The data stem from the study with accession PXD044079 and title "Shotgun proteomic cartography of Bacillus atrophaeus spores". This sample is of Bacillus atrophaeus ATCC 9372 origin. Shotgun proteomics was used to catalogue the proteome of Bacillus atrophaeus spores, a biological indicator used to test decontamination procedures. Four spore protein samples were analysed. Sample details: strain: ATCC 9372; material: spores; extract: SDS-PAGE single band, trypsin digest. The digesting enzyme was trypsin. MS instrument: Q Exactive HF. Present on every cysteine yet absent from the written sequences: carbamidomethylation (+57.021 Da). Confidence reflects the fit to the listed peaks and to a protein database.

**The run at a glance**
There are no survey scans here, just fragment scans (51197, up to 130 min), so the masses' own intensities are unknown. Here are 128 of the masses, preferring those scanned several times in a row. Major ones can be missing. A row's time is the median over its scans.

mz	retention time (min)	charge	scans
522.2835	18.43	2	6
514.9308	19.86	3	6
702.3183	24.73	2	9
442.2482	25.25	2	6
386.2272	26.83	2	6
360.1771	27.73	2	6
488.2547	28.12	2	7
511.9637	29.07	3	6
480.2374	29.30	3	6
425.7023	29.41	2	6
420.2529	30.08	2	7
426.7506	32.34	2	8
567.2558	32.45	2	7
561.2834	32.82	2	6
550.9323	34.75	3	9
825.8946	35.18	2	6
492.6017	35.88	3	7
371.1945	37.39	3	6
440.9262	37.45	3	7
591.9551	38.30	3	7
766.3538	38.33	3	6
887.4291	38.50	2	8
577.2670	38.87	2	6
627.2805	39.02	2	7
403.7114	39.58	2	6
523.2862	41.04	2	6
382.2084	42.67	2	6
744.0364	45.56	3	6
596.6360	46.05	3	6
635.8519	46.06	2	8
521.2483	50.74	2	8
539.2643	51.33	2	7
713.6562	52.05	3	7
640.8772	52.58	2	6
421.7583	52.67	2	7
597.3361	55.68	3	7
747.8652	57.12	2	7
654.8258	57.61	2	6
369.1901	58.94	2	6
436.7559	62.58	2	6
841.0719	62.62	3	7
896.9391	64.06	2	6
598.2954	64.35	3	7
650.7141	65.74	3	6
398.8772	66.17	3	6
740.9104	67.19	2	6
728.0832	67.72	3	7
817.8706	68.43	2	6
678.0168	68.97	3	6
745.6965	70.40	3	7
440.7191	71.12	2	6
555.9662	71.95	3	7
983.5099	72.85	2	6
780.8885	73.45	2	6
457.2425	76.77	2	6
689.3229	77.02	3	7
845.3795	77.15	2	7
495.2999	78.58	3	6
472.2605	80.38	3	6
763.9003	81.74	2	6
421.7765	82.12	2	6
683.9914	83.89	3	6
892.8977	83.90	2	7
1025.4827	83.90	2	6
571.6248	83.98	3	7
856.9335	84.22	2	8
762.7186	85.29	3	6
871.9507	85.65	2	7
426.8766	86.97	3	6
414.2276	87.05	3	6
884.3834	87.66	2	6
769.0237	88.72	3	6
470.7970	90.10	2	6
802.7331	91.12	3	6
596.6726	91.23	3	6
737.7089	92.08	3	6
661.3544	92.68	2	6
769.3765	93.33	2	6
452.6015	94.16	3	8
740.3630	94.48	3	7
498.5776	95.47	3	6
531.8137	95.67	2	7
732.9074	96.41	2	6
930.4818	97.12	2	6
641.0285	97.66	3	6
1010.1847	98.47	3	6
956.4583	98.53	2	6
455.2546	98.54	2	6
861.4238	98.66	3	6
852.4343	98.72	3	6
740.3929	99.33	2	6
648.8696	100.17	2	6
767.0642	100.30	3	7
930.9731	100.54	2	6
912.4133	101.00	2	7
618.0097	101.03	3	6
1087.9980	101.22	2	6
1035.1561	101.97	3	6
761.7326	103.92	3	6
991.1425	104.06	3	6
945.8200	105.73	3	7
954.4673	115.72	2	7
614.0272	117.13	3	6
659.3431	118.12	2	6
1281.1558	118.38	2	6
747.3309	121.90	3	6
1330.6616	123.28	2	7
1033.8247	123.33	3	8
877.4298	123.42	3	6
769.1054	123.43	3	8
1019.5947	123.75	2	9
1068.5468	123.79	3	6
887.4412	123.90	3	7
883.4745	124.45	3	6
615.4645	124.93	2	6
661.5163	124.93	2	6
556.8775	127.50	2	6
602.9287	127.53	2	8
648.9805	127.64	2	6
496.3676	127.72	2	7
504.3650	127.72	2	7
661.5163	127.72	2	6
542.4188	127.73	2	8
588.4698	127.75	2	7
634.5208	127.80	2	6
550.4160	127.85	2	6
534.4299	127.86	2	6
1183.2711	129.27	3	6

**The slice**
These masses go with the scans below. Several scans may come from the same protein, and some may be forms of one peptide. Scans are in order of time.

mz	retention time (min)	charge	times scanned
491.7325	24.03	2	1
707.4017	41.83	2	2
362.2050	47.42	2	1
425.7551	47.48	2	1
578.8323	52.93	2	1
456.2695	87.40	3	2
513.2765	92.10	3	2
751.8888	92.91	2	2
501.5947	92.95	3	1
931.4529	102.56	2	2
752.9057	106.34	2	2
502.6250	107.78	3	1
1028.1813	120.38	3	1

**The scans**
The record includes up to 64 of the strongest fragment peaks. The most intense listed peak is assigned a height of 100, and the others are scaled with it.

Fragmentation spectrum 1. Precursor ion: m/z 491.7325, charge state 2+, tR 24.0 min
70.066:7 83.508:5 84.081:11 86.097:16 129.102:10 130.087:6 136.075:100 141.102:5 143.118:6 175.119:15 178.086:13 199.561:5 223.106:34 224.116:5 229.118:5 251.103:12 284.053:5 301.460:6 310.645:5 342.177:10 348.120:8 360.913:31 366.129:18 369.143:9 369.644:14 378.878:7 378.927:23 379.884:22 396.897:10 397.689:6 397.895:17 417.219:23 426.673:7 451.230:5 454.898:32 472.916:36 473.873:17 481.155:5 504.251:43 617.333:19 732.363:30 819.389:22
Peak assignments: 136.075 = immonium Y, 504.251 = y5, 223.106 = a2, 732.363 = y7, 417.219 = y4, 819.389 = y8, 617.333 = y6, 366.129 = b3, 86.097 = immonium L/I, 175.119 = y1, 251.103 = b2, 348.120 = b3-H2O, 229.118 = internal DL
Proposed sequence: YSDLSGGQR
Confidence: 99%

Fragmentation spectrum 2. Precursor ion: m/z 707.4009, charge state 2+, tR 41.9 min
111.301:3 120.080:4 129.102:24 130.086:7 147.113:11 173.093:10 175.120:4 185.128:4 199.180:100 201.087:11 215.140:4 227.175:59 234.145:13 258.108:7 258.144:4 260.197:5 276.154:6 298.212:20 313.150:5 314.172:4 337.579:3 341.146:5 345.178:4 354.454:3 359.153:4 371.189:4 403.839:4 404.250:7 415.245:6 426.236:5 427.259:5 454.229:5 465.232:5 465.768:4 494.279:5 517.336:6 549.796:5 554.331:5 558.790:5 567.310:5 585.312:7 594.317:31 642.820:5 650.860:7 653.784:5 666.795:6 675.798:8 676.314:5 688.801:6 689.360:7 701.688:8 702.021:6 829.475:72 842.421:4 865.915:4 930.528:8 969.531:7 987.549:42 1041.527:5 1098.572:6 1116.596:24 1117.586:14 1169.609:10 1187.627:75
Peak assignments: 199.180 = a2, 1187.627 = y11, 829.475 = y7, 227.175 = b2, 987.549 = y9, 594.317 = y11++, 129.102 = y1-H2O, 1116.596 = y10, 298.212 = b3, 147.113 = y1, 201.087 = internal AE, 1169.609 = y11-H2O, 173.093 = internal AE-CO, 930.528 = y8, 585.312 = y11-H2O++, 130.086 = y1-NH3, 969.531 = y9-H2O, 650.860 = y12++, 258.108 = internal AEG, 404.250 = y3, 1098.572 = y10-H2O, 517.336 = y4, 276.154 = y2, 415.245 = y7++, 313.150 = internal PSQ, 549.796 = y10-H2O++, 554.331 = internal PSQLK, 426.236 = internal PSQL, 494.279 = y9++, 427.259 = b4, 558.790 = y10++, 567.310 = b6-H2O, 359.153 = internal AEGT, 465.768 = y8++, 258.144 = y2-H2O, 314.172 = internal IAE, 185.128 = internal IA
Proposed sequence: LIAEGTPSQLKEK
Confidence: 99%

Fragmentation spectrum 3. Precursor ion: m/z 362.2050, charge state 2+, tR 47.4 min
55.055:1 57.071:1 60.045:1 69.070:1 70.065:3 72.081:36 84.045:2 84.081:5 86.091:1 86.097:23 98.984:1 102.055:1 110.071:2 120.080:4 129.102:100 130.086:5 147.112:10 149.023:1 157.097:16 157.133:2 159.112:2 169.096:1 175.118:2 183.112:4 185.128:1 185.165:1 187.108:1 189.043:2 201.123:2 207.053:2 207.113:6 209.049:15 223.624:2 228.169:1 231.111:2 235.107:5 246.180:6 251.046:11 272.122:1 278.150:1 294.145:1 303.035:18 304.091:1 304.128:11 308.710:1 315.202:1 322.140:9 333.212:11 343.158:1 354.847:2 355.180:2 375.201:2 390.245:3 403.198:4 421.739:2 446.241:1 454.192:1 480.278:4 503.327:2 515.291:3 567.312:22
Peak assignments: 129.102 = a2, 72.081 = immonium V, 567.312 = y5, 157.097 = b2, 333.212 = y3, 304.128 = internal SFS-H2O, 147.112 = y1, 322.140 = internal SFS, 246.180 = y2, 207.113 = internal SF-CO, 84.081 = immonium K-NH3, 235.107 = internal SF, 130.086 = y1-NH3, 120.080 = immonium F, 480.278 = y4, 159.112 = internal VS-CO, 169.096 = internal VS-H2O, 187.108 = internal VS, 315.202 = y3-H2O, 228.169 = y2-H2O, 60.045 = immonium S
Proposed sequence: GVSFSVK
Confidence: 99%

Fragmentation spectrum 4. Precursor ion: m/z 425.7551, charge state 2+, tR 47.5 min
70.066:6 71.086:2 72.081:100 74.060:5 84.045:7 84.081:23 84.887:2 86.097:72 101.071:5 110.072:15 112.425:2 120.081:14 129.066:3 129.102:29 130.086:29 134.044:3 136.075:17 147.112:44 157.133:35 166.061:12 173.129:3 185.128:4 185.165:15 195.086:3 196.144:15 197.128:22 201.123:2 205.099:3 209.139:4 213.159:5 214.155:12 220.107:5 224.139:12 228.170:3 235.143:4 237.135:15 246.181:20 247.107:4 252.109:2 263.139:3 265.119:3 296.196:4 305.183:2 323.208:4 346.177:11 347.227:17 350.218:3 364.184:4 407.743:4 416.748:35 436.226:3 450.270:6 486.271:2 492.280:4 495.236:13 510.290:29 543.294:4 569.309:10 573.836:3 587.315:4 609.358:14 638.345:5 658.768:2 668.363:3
Peak assignments: 72.081 = immonium V, 86.097 = immonium L/I, 147.112 = y1, 416.748 = parent-H2O++, 510.290 = y4, 129.102 = y1-H2O, 130.086 = y1-NH3, 84.081 = immonium K-NH3, 246.181 = y2, 347.227 = y3, 136.075 = immonium Y, 185.165 = internal LV-CO, 609.358 = y5, 214.155 = a2, 224.139 = b2-H2O, 346.177 = internal VYT-H2O, 84.045 = immonium Q-NH3, 101.071 = a1, 74.060 = immonium T, 213.159 = internal LV, 587.315 = b5-H2O, 364.184 = internal VYT, 247.107 = internal YT-H2O, 492.280 = y4-H2O, 323.208 = b3-H2O, 235.143 = internal VY-CO, 173.129 = internal TV-CO, 263.139 = internal VY, 228.170 = y2-H2O, 265.119 = internal YT, 201.123 = internal TV, 305.183 = y5++, 486.271 = b4-H2O
Proposed sequence: QLVYTVK
Confidence: 99%

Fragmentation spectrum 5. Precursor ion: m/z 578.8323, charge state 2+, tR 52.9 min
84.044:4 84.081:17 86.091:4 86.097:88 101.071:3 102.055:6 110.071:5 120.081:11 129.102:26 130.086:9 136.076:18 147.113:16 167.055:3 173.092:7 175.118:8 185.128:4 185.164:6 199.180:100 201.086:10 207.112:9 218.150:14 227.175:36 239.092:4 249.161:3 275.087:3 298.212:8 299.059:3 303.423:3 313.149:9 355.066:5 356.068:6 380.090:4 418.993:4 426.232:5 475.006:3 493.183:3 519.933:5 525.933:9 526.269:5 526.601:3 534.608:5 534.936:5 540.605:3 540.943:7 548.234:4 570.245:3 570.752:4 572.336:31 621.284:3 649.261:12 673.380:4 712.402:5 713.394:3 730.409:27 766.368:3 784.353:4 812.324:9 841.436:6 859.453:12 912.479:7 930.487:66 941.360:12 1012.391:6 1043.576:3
Compared with scan 2, this peptide measures about 257.14 Da lighter. Recurring here: that scan's b2, b3 and y1. Shifted by that mass: that scan's y7 to 572.336 (y5 here), y8 to 673.380 (y6 here), y9 to 730.409 (y7 here), y10 to 859.453 (y8 here), y11 to 930.487 (y9 here).
Peak assignments: 199.180 = a2, 86.097 = immonium L/I, 930.487 = y9, 227.175 = b2, 572.336 = y5, 730.409 = y7, 129.102 = y1-H2O, 84.081 = immonium K-NH3, 147.113 = y1, 859.453 = y8, 201.086 = internal AE, 313.149 = internal PSQ, 130.086 = y1-NH3, 298.212 = b3, 912.479 = y9-H2O, 173.092 = internal AE-CO, 102.055 = immonium E, 841.436 = y8-H2O, 712.402 = y7-H2O, 426.232 = internal PSQL, 673.380 = y6, 185.128 = internal IA, 84.044 = immonium E-H2O, 1043.576 = y10, 101.071 = immonium Q
Proposed sequence: LIAEGTPSQLK
Confidence: 99%

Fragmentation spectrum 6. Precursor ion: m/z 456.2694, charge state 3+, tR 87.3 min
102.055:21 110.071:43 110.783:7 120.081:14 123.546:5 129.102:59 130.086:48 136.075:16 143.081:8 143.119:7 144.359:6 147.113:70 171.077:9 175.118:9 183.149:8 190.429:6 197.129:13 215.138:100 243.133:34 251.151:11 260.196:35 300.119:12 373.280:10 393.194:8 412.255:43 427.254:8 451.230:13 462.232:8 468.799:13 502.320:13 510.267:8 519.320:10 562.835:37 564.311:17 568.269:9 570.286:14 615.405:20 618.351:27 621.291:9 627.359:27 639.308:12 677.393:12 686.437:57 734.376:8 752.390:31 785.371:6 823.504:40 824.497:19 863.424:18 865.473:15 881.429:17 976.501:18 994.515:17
Peak assignments: 215.138 = a2, 147.113 = y1, 129.102 = y1-H2O, 686.437 = y6, 130.086 = y1-NH3, 110.071 = immonium H, 412.255 = y7++, 823.504 = y7, 562.835 = y10++, 260.196 = y2, 243.133 = b2, 752.390 = b7, 618.351 = y11-H2O++, 627.359 = y11++, 102.055 = immonium E, 615.405 = y5, 976.501 = b9-H2O, 994.515 = b9, 865.473 = b8, 468.799 = y8++, 502.320 = y4, 451.230 = internal HALE, 251.151 = internal LH, 373.280 = y3, 519.320 = y9++, 427.254 = internal ALEI, 734.376 = b7-H2O
Proposed sequence: LESTLHALEILK
Confidence: 99%

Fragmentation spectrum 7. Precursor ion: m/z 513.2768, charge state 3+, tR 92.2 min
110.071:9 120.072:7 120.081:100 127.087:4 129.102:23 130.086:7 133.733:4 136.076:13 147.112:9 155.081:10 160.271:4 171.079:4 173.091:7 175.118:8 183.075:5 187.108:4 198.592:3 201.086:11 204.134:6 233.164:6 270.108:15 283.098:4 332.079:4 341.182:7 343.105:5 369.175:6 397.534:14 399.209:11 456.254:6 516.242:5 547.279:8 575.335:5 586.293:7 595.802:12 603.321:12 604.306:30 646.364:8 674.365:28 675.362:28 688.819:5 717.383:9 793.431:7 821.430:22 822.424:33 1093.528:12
Peak assignments: 120.081 = immonium F, 604.306 = y7, 674.365 = b6, 129.102 = y1-H2O, 821.430 = b7, 603.321 = b5, 147.112 = y1, 717.383 = y8, 547.279 = y6, 646.364 = a6, 793.431 = a7, 130.086 = y1-NH3, 586.293 = b5-NH3, 456.254 = b4, 204.134 = y2, 187.108 = y2-NH3
Proposed sequence: RGELFAFLGTNGAGK
Confidence: 99%

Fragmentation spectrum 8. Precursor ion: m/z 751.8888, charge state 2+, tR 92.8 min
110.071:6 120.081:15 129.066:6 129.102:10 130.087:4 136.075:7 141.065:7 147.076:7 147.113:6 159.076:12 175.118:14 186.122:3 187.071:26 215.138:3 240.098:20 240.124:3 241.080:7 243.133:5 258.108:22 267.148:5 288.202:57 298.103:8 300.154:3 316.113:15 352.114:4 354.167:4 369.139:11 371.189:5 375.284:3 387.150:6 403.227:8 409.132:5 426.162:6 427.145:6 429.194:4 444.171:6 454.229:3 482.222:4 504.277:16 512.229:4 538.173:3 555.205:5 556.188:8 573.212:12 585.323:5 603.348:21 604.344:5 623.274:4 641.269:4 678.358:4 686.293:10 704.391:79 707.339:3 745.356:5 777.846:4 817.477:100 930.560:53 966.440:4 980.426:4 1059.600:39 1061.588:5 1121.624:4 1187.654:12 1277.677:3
Peak assignments: 817.477 = y7, 704.391 = y6, 288.202 = y2, 930.560 = y8, 1059.600 = y9, 187.071 = b2, 258.108 = internal EQ, 603.348 = y5, 240.098 = internal EQ-H2O, 504.277 = y4, 316.113 = b3, 175.118 = y1, 159.076 = a2, 573.212 = b5, 1187.654 = y10, 369.139 = internal EEQ-H2O, 686.293 = b6, 298.103 = b3-H2O, 556.188 = b5-NH3, 403.227 = y3, 426.162 = b4-H2O, 444.171 = b4, 427.145 = b4-NH3, 387.150 = internal EEQ, 371.189 = internal QEI, 585.323 = y10-H2O++, 555.205 = b5-H2O, 243.133 = internal EI, 215.138 = internal IT
Proposed sequence: GEEQEIITVTDLR
Confidence: 99%

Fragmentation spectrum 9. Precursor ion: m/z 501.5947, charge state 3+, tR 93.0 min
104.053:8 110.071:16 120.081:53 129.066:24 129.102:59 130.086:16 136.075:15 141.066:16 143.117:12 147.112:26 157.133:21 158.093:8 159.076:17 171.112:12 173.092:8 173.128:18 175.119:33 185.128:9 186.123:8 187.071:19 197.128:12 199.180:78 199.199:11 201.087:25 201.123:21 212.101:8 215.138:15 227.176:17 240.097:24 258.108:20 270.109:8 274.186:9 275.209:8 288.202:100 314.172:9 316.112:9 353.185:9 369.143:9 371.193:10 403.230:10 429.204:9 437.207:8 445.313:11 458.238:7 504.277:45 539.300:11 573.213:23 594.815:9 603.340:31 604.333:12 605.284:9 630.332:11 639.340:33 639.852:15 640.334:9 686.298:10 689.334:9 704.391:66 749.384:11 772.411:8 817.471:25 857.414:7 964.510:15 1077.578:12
The same neutral mass as scan 8, at another charge and at about the same time. The peaks in common include that scan's b6, y1, y2, y3, y4, y5, y6 and y7.
Peak assignments: 288.202 = y2, 704.391 = y6, 504.277 = y4, 175.119 = y1, 603.340 = y5, 817.471 = y7, 573.213 = b5, 187.071 = b2, 159.076 = a2, 403.230 = y3, 686.298 = b6, 371.193 = internal QEI, 316.112 = b3, 158.093 = y1-NH3
Proposed sequence: GEEQEIITVTDLR
Confidence: 99%

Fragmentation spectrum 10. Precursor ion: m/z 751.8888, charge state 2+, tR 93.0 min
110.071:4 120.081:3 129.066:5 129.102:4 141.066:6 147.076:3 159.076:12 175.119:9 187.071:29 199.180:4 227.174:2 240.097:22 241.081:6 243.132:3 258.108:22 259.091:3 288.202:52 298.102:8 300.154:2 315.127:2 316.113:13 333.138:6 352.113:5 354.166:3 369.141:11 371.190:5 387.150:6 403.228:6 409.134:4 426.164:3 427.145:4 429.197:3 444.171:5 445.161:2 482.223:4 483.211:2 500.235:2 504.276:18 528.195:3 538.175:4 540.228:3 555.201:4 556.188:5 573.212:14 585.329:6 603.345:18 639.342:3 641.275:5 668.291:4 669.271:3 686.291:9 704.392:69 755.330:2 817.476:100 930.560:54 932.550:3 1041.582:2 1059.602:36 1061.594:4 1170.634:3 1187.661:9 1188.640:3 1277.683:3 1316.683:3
The same precursor as scan 8 and at about the same time. The peaks in common include that scan's y3, y4, y5, y6, y7, y8, y9 and y10.
Peak assignments: 817.476 = y7, 704.392 = y6, 930.560 = y8, 288.202 = y2, 1059.602 = y9, 187.071 = b2, 258.108 = internal EQ, 240.097 = internal EQ-H2O, 603.345 = y5, 504.276 = y4, 573.212 = b5, 316.113 = b3, 159.076 = a2, 369.141 = internal EEQ-H2O, 686.291 = b6, 1187.661 = y10, 175.119 = y1, 298.102 = b3-H2O, 585.329 = y5-H2O, 387.150 = internal EEQ, 241.081 = internal EE-H2O, 403.228 = y3, 444.171 = b4, 556.188 = b5-NH3, 371.190 = internal QEI, 555.201 = b5-H2O, 199.180 = internal II-CO, 427.145 = b4-NH3, 668.291 = b6-H2O, 1170.634 = y10-NH3, 243.132 = internal EI, 669.271 = b6-NH3, 426.164 = b4-H2O, 259.091 = internal EE, 1041.582 = y9-H2O, 500.235 = internal EQEI, 227.174 = internal II
Proposed sequence: GEEQEIITVTDLR
Confidence: 99%

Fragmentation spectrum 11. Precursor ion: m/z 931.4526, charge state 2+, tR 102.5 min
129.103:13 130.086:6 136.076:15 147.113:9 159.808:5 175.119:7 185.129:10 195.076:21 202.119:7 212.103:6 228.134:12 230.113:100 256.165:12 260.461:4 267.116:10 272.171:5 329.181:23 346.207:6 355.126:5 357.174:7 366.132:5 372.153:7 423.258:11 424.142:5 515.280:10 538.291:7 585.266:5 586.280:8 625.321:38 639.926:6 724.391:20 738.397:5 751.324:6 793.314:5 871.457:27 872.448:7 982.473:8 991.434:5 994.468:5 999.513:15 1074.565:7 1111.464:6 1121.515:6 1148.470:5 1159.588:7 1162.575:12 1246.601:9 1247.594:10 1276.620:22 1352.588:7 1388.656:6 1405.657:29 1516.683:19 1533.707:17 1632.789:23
Peak assignments: 230.113 = b2, 625.321 = y5, 1405.657 = y11, 871.457 = y7, 329.181 = b3, 1632.789 = y13, 1276.620 = y10, 724.391 = y6, 1516.683 = y12-NH3, 1533.707 = y12, 136.076 = immonium Y, 999.513 = y8, 129.103 = y1-H2O, 1162.575 = y9, 228.134 = internal QV, 423.258 = y3, 147.113 = y1, 982.473 = y8-NH3, 586.280 = b5, 357.174 = internal VQE, 372.153 = internal QEN, 202.119 = a2, 538.291 = y4, 1388.656 = y11-NH3, 212.103 = b2-H2O, 130.086 = y1-NH3, 366.132 = internal SDY, 991.434 = b8
Proposed sequence: TQVQENYQFVSDYLK
Confidence: 99%

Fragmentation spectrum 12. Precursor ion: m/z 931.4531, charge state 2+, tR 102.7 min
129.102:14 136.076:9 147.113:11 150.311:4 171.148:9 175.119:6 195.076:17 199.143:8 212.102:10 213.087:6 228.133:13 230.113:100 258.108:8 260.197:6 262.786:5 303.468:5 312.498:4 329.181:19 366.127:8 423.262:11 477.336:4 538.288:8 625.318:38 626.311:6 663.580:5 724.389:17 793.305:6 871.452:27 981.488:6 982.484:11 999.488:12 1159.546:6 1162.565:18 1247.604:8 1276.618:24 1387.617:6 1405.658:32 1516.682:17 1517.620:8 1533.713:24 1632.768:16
Same precursor as scan 11 and at about the same time. Shared peaks include that scan's y5, y6, y7, y9, y10, y11, y12 and y13.
Peak assignments: 230.113 = b2, 625.318 = y5, 1405.658 = y11, 871.452 = y7, 1276.618 = y10, 1533.713 = y12, 329.181 = b3, 1162.565 = y9, 1516.682 = y12-NH3, 724.389 = y6, 1632.768 = y13, 129.102 = y1-H2O, 228.133 = internal QV, 147.113 = y1, 423.262 = y3, 982.484 = y8-NH3, 212.102 = b2-H2O, 136.076 = immonium Y, 258.108 = internal QE, 538.288 = y4, 366.127 = internal SDY, 260.197 = y2, 213.087 = b2-NH3, 981.488 = y8-H2O
Proposed sequence: TQVQENYQFVSDYLK
Confidence: 99%

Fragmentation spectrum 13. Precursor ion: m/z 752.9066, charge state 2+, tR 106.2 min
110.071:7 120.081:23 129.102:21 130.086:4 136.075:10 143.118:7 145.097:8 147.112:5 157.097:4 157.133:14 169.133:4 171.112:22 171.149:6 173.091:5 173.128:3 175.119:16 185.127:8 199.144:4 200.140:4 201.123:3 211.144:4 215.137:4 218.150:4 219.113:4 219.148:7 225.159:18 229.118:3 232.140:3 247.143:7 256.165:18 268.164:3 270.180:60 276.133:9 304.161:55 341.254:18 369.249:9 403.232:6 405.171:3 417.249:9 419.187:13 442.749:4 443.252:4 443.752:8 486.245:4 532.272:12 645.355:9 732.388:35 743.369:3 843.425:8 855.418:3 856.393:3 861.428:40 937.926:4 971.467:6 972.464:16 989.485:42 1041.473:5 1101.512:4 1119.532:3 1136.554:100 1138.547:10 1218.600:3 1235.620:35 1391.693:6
Peak assignments: 1136.554 = y9, 270.180 = b3, 304.161 = y2, 989.485 = y8, 861.428 = y7, 732.388 = y6, 1235.620 = y10, 120.081 = immonium F, 171.112 = b2, 129.102 = internal GV-CO, 341.254 = a4, 256.165 = internal GVV, 175.119 = y1, 972.464 = y8-NH3, 419.187 = y3, 532.272 = y4, 369.249 = b4, 645.355 = y5, 276.133 = internal FQ, 843.425 = b8-NH3, 219.148 = internal VF-CO, 143.118 = a2, 247.143 = internal VF, 971.467 = y8-H2O, 403.232 = internal GVVF, 171.149 = internal VV-CO, 486.245 = y8-H2O++, 157.097 = internal GV, 199.144 = internal VV, 201.123 = internal SI, 1218.600 = y10-NH3, 173.128 = internal SI-CO, 1119.532 = y9-NH3, 229.118 = internal LD
Proposed sequence: IGVVFQESILDER
Confidence: 99%

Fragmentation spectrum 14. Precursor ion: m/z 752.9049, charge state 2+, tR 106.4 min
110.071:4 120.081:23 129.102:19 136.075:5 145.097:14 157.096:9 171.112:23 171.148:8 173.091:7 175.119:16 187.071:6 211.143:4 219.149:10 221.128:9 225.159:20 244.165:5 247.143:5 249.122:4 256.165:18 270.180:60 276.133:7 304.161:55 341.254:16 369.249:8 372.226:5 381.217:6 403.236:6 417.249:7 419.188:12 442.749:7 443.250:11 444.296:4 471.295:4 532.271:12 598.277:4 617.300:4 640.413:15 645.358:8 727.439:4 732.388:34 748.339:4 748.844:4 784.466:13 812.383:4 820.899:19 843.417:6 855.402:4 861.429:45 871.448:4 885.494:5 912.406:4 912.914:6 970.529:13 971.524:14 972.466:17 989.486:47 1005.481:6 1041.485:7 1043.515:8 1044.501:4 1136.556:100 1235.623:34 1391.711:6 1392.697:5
Same precursor as scan 13 and at about the same time. The peaks in common include scan 13's y3, y4, y5, y6, y7, y8, y9 and y10.
Peak assignments: 1136.556 = y9, 270.180 = b3, 304.161 = y2, 989.486 = y8, 861.429 = y7, 1235.623 = y10, 732.388 = y6, 171.112 = b2, 120.081 = immonium F, 129.102 = internal GV-CO, 256.165 = internal GVV, 972.466 = y8-NH3, 341.254 = a4, 175.119 = y1, 419.188 = y3, 532.271 = y4, 443.250 = internal ESIL, 219.149 = internal VF-CO, 157.096 = internal GV, 645.358 = y5, 369.249 = b4, 276.133 = internal FQ, 403.236 = internal GVVF, 1391.711 = y12, 843.417 = b8-NH3, 247.143 = internal VF
Proposed sequence: IGVVFQESILDER
Confidence: 99%

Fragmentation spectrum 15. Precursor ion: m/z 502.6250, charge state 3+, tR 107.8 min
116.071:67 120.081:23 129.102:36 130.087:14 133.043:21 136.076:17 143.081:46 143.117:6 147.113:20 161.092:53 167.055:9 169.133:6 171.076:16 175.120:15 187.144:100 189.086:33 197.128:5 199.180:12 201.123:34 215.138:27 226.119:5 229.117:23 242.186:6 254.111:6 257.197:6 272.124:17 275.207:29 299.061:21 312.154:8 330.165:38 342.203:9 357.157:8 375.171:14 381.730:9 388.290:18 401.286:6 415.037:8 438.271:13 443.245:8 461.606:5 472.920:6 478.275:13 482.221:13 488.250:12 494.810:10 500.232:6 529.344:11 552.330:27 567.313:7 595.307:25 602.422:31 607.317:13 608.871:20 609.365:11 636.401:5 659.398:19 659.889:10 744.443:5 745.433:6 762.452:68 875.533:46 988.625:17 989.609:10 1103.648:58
Peak assignments: 187.144 = internal TI-CO, 762.452 = y6, 1103.648 = y9, 161.092 = a2, 875.533 = y7, 330.165 = internal TID, 129.102 = y1-H2O, 201.123 = internal ID-CO, 189.086 = b2, 602.422 = y5, 275.207 = y2, 215.138 = internal TI, 552.330 = y9++, 229.117 = internal ID, 133.043 = immonium C(cam), 147.113 = y1, 608.871 = y10++, 659.398 = y11++, 388.290 = y3, 272.124 = b3-H2O, 988.625 = y8, 171.076 = b2-H2O, 375.171 = internal LCT, 130.087 = y1-NH3, 438.271 = y7++, 488.250 = internal ILCT, 494.810 = y8++, 381.730 = y6++, 342.203 = internal IDI, 312.154 = internal TID-H2O, 357.157 = internal LCT-H2O, 745.433 = y6-NH3, 242.186 = internal IK, 500.232 = b5-H2O, 257.197 = y2-H2O, 744.443 = y6-H2O, 197.128 = internal TI-H2O
Proposed sequence: STTIDILCTLIKK
Confidence: 99%

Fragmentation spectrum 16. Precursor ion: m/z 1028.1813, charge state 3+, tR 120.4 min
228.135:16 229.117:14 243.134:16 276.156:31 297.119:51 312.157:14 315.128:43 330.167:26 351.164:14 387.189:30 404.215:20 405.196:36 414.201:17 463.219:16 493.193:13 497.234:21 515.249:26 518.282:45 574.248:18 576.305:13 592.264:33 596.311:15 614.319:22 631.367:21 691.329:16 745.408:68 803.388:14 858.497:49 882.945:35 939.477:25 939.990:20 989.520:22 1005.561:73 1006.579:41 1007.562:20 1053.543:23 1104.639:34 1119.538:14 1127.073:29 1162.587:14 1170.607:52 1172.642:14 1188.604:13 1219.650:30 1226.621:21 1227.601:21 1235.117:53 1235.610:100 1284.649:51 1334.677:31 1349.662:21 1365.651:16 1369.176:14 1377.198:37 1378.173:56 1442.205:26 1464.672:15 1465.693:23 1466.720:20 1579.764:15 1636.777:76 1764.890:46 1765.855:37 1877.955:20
Peak assignments: 1235.610 = y21++ 13C, 1636.777 = y14, 1005.561 = y8, 745.408 = y6, 1235.117 = y21++, 1170.607 = y20++, 297.119 = internal EGQ-H2O, 1284.649 = y22++, 858.497 = y7, 1764.890 = y15, 518.282 = y4, 315.128 = internal EGQ, 1377.198 = y24++, 405.196 = y3, 882.945 = y15++, 1104.639 = y9, 276.156 = y2, 1334.677 = y11, 1219.650 = y10, 387.189 = b4, 1127.073 = y19++, 330.167 = b3, 515.249 = b5, 939.477 = y16++, 1053.543 = y18++, 614.319 = b6, 631.367 = y5, 497.234 = b5-H2O, 1226.621 = y21-NH3++, 1877.955 = y16, 414.201 = internal EGQV, 228.135 = internal QV, 243.134 = internal LE, 463.219 = internal VESF, 1579.764 = y13, 596.311 = b6-H2O, 312.157 = b3-H2O, 229.117 = internal VE, 493.193 = internal ESFE
Proposed sequence: SLEGQVESFEVIKGNMDDVFINIIEEK
Confidence: 99%

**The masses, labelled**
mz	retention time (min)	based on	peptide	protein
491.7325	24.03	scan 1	YSDLSGGQR	Nod factor export ATP-binding protein I (A0ABM5LTR4)
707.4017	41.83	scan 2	LIAEGTPSQLKEK	Nod factor export ATP-binding protein I (A0ABM5LTR4)
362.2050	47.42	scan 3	GVSFSVK	Nod factor export ATP-binding protein I (A0ABM5LTR4)
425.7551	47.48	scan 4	QLVYTVK	Nod factor export ATP-binding protein I (A0ABM5LTR4)
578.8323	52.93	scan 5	LIAEGTPSQLK	Nod factor export ATP-binding protein I (A0ABM5LTR4)
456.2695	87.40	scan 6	LESTLHALEILK	Nod factor export ATP-binding protein I (A0ABM5LTR4)
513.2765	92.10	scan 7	RGELFAFLGTNGAGK	Nod factor export ATP-binding protein I (A0ABM5LTR4)
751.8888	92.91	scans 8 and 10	GEEQEIITVTDLR	Nod factor export ATP-binding protein I (A0ABM5LTR4)
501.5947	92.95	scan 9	GEEQEIITVTDLR	Nod factor export ATP-binding protein I (A0ABM5LTR4)
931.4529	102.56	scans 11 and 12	TQVQENYQFVSDYLK	Nod factor export ATP-binding protein I (A0ABM5LTR4)
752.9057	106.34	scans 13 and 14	IGVVFQESILDER	Nod factor export ATP-binding protein I (A0ABM5LTR4)
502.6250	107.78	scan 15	STTIDILCTLIKK	Nod factor export ATP-binding protein I (A0ABM5LTR4)
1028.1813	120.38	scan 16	SLEGQVESFEVIKGNMDDVFINIIEEK	Nod factor export ATP-binding protein I (A0ABM5LTR4)

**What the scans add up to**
- Scans 1, 2, 3, 4, 5, 6, 7, 8, 9, 10, 11, 12, 13, 14, 15 and 16: 12 peptides of Nod factor export ATP-binding protein I (BATR1942_00940, A0ABM5LTR4). These scans cover residues 2-14, 25-59, 84-96, 115-129, 138-146, 218-230, 254-260 and 268-306 of its 318 residues.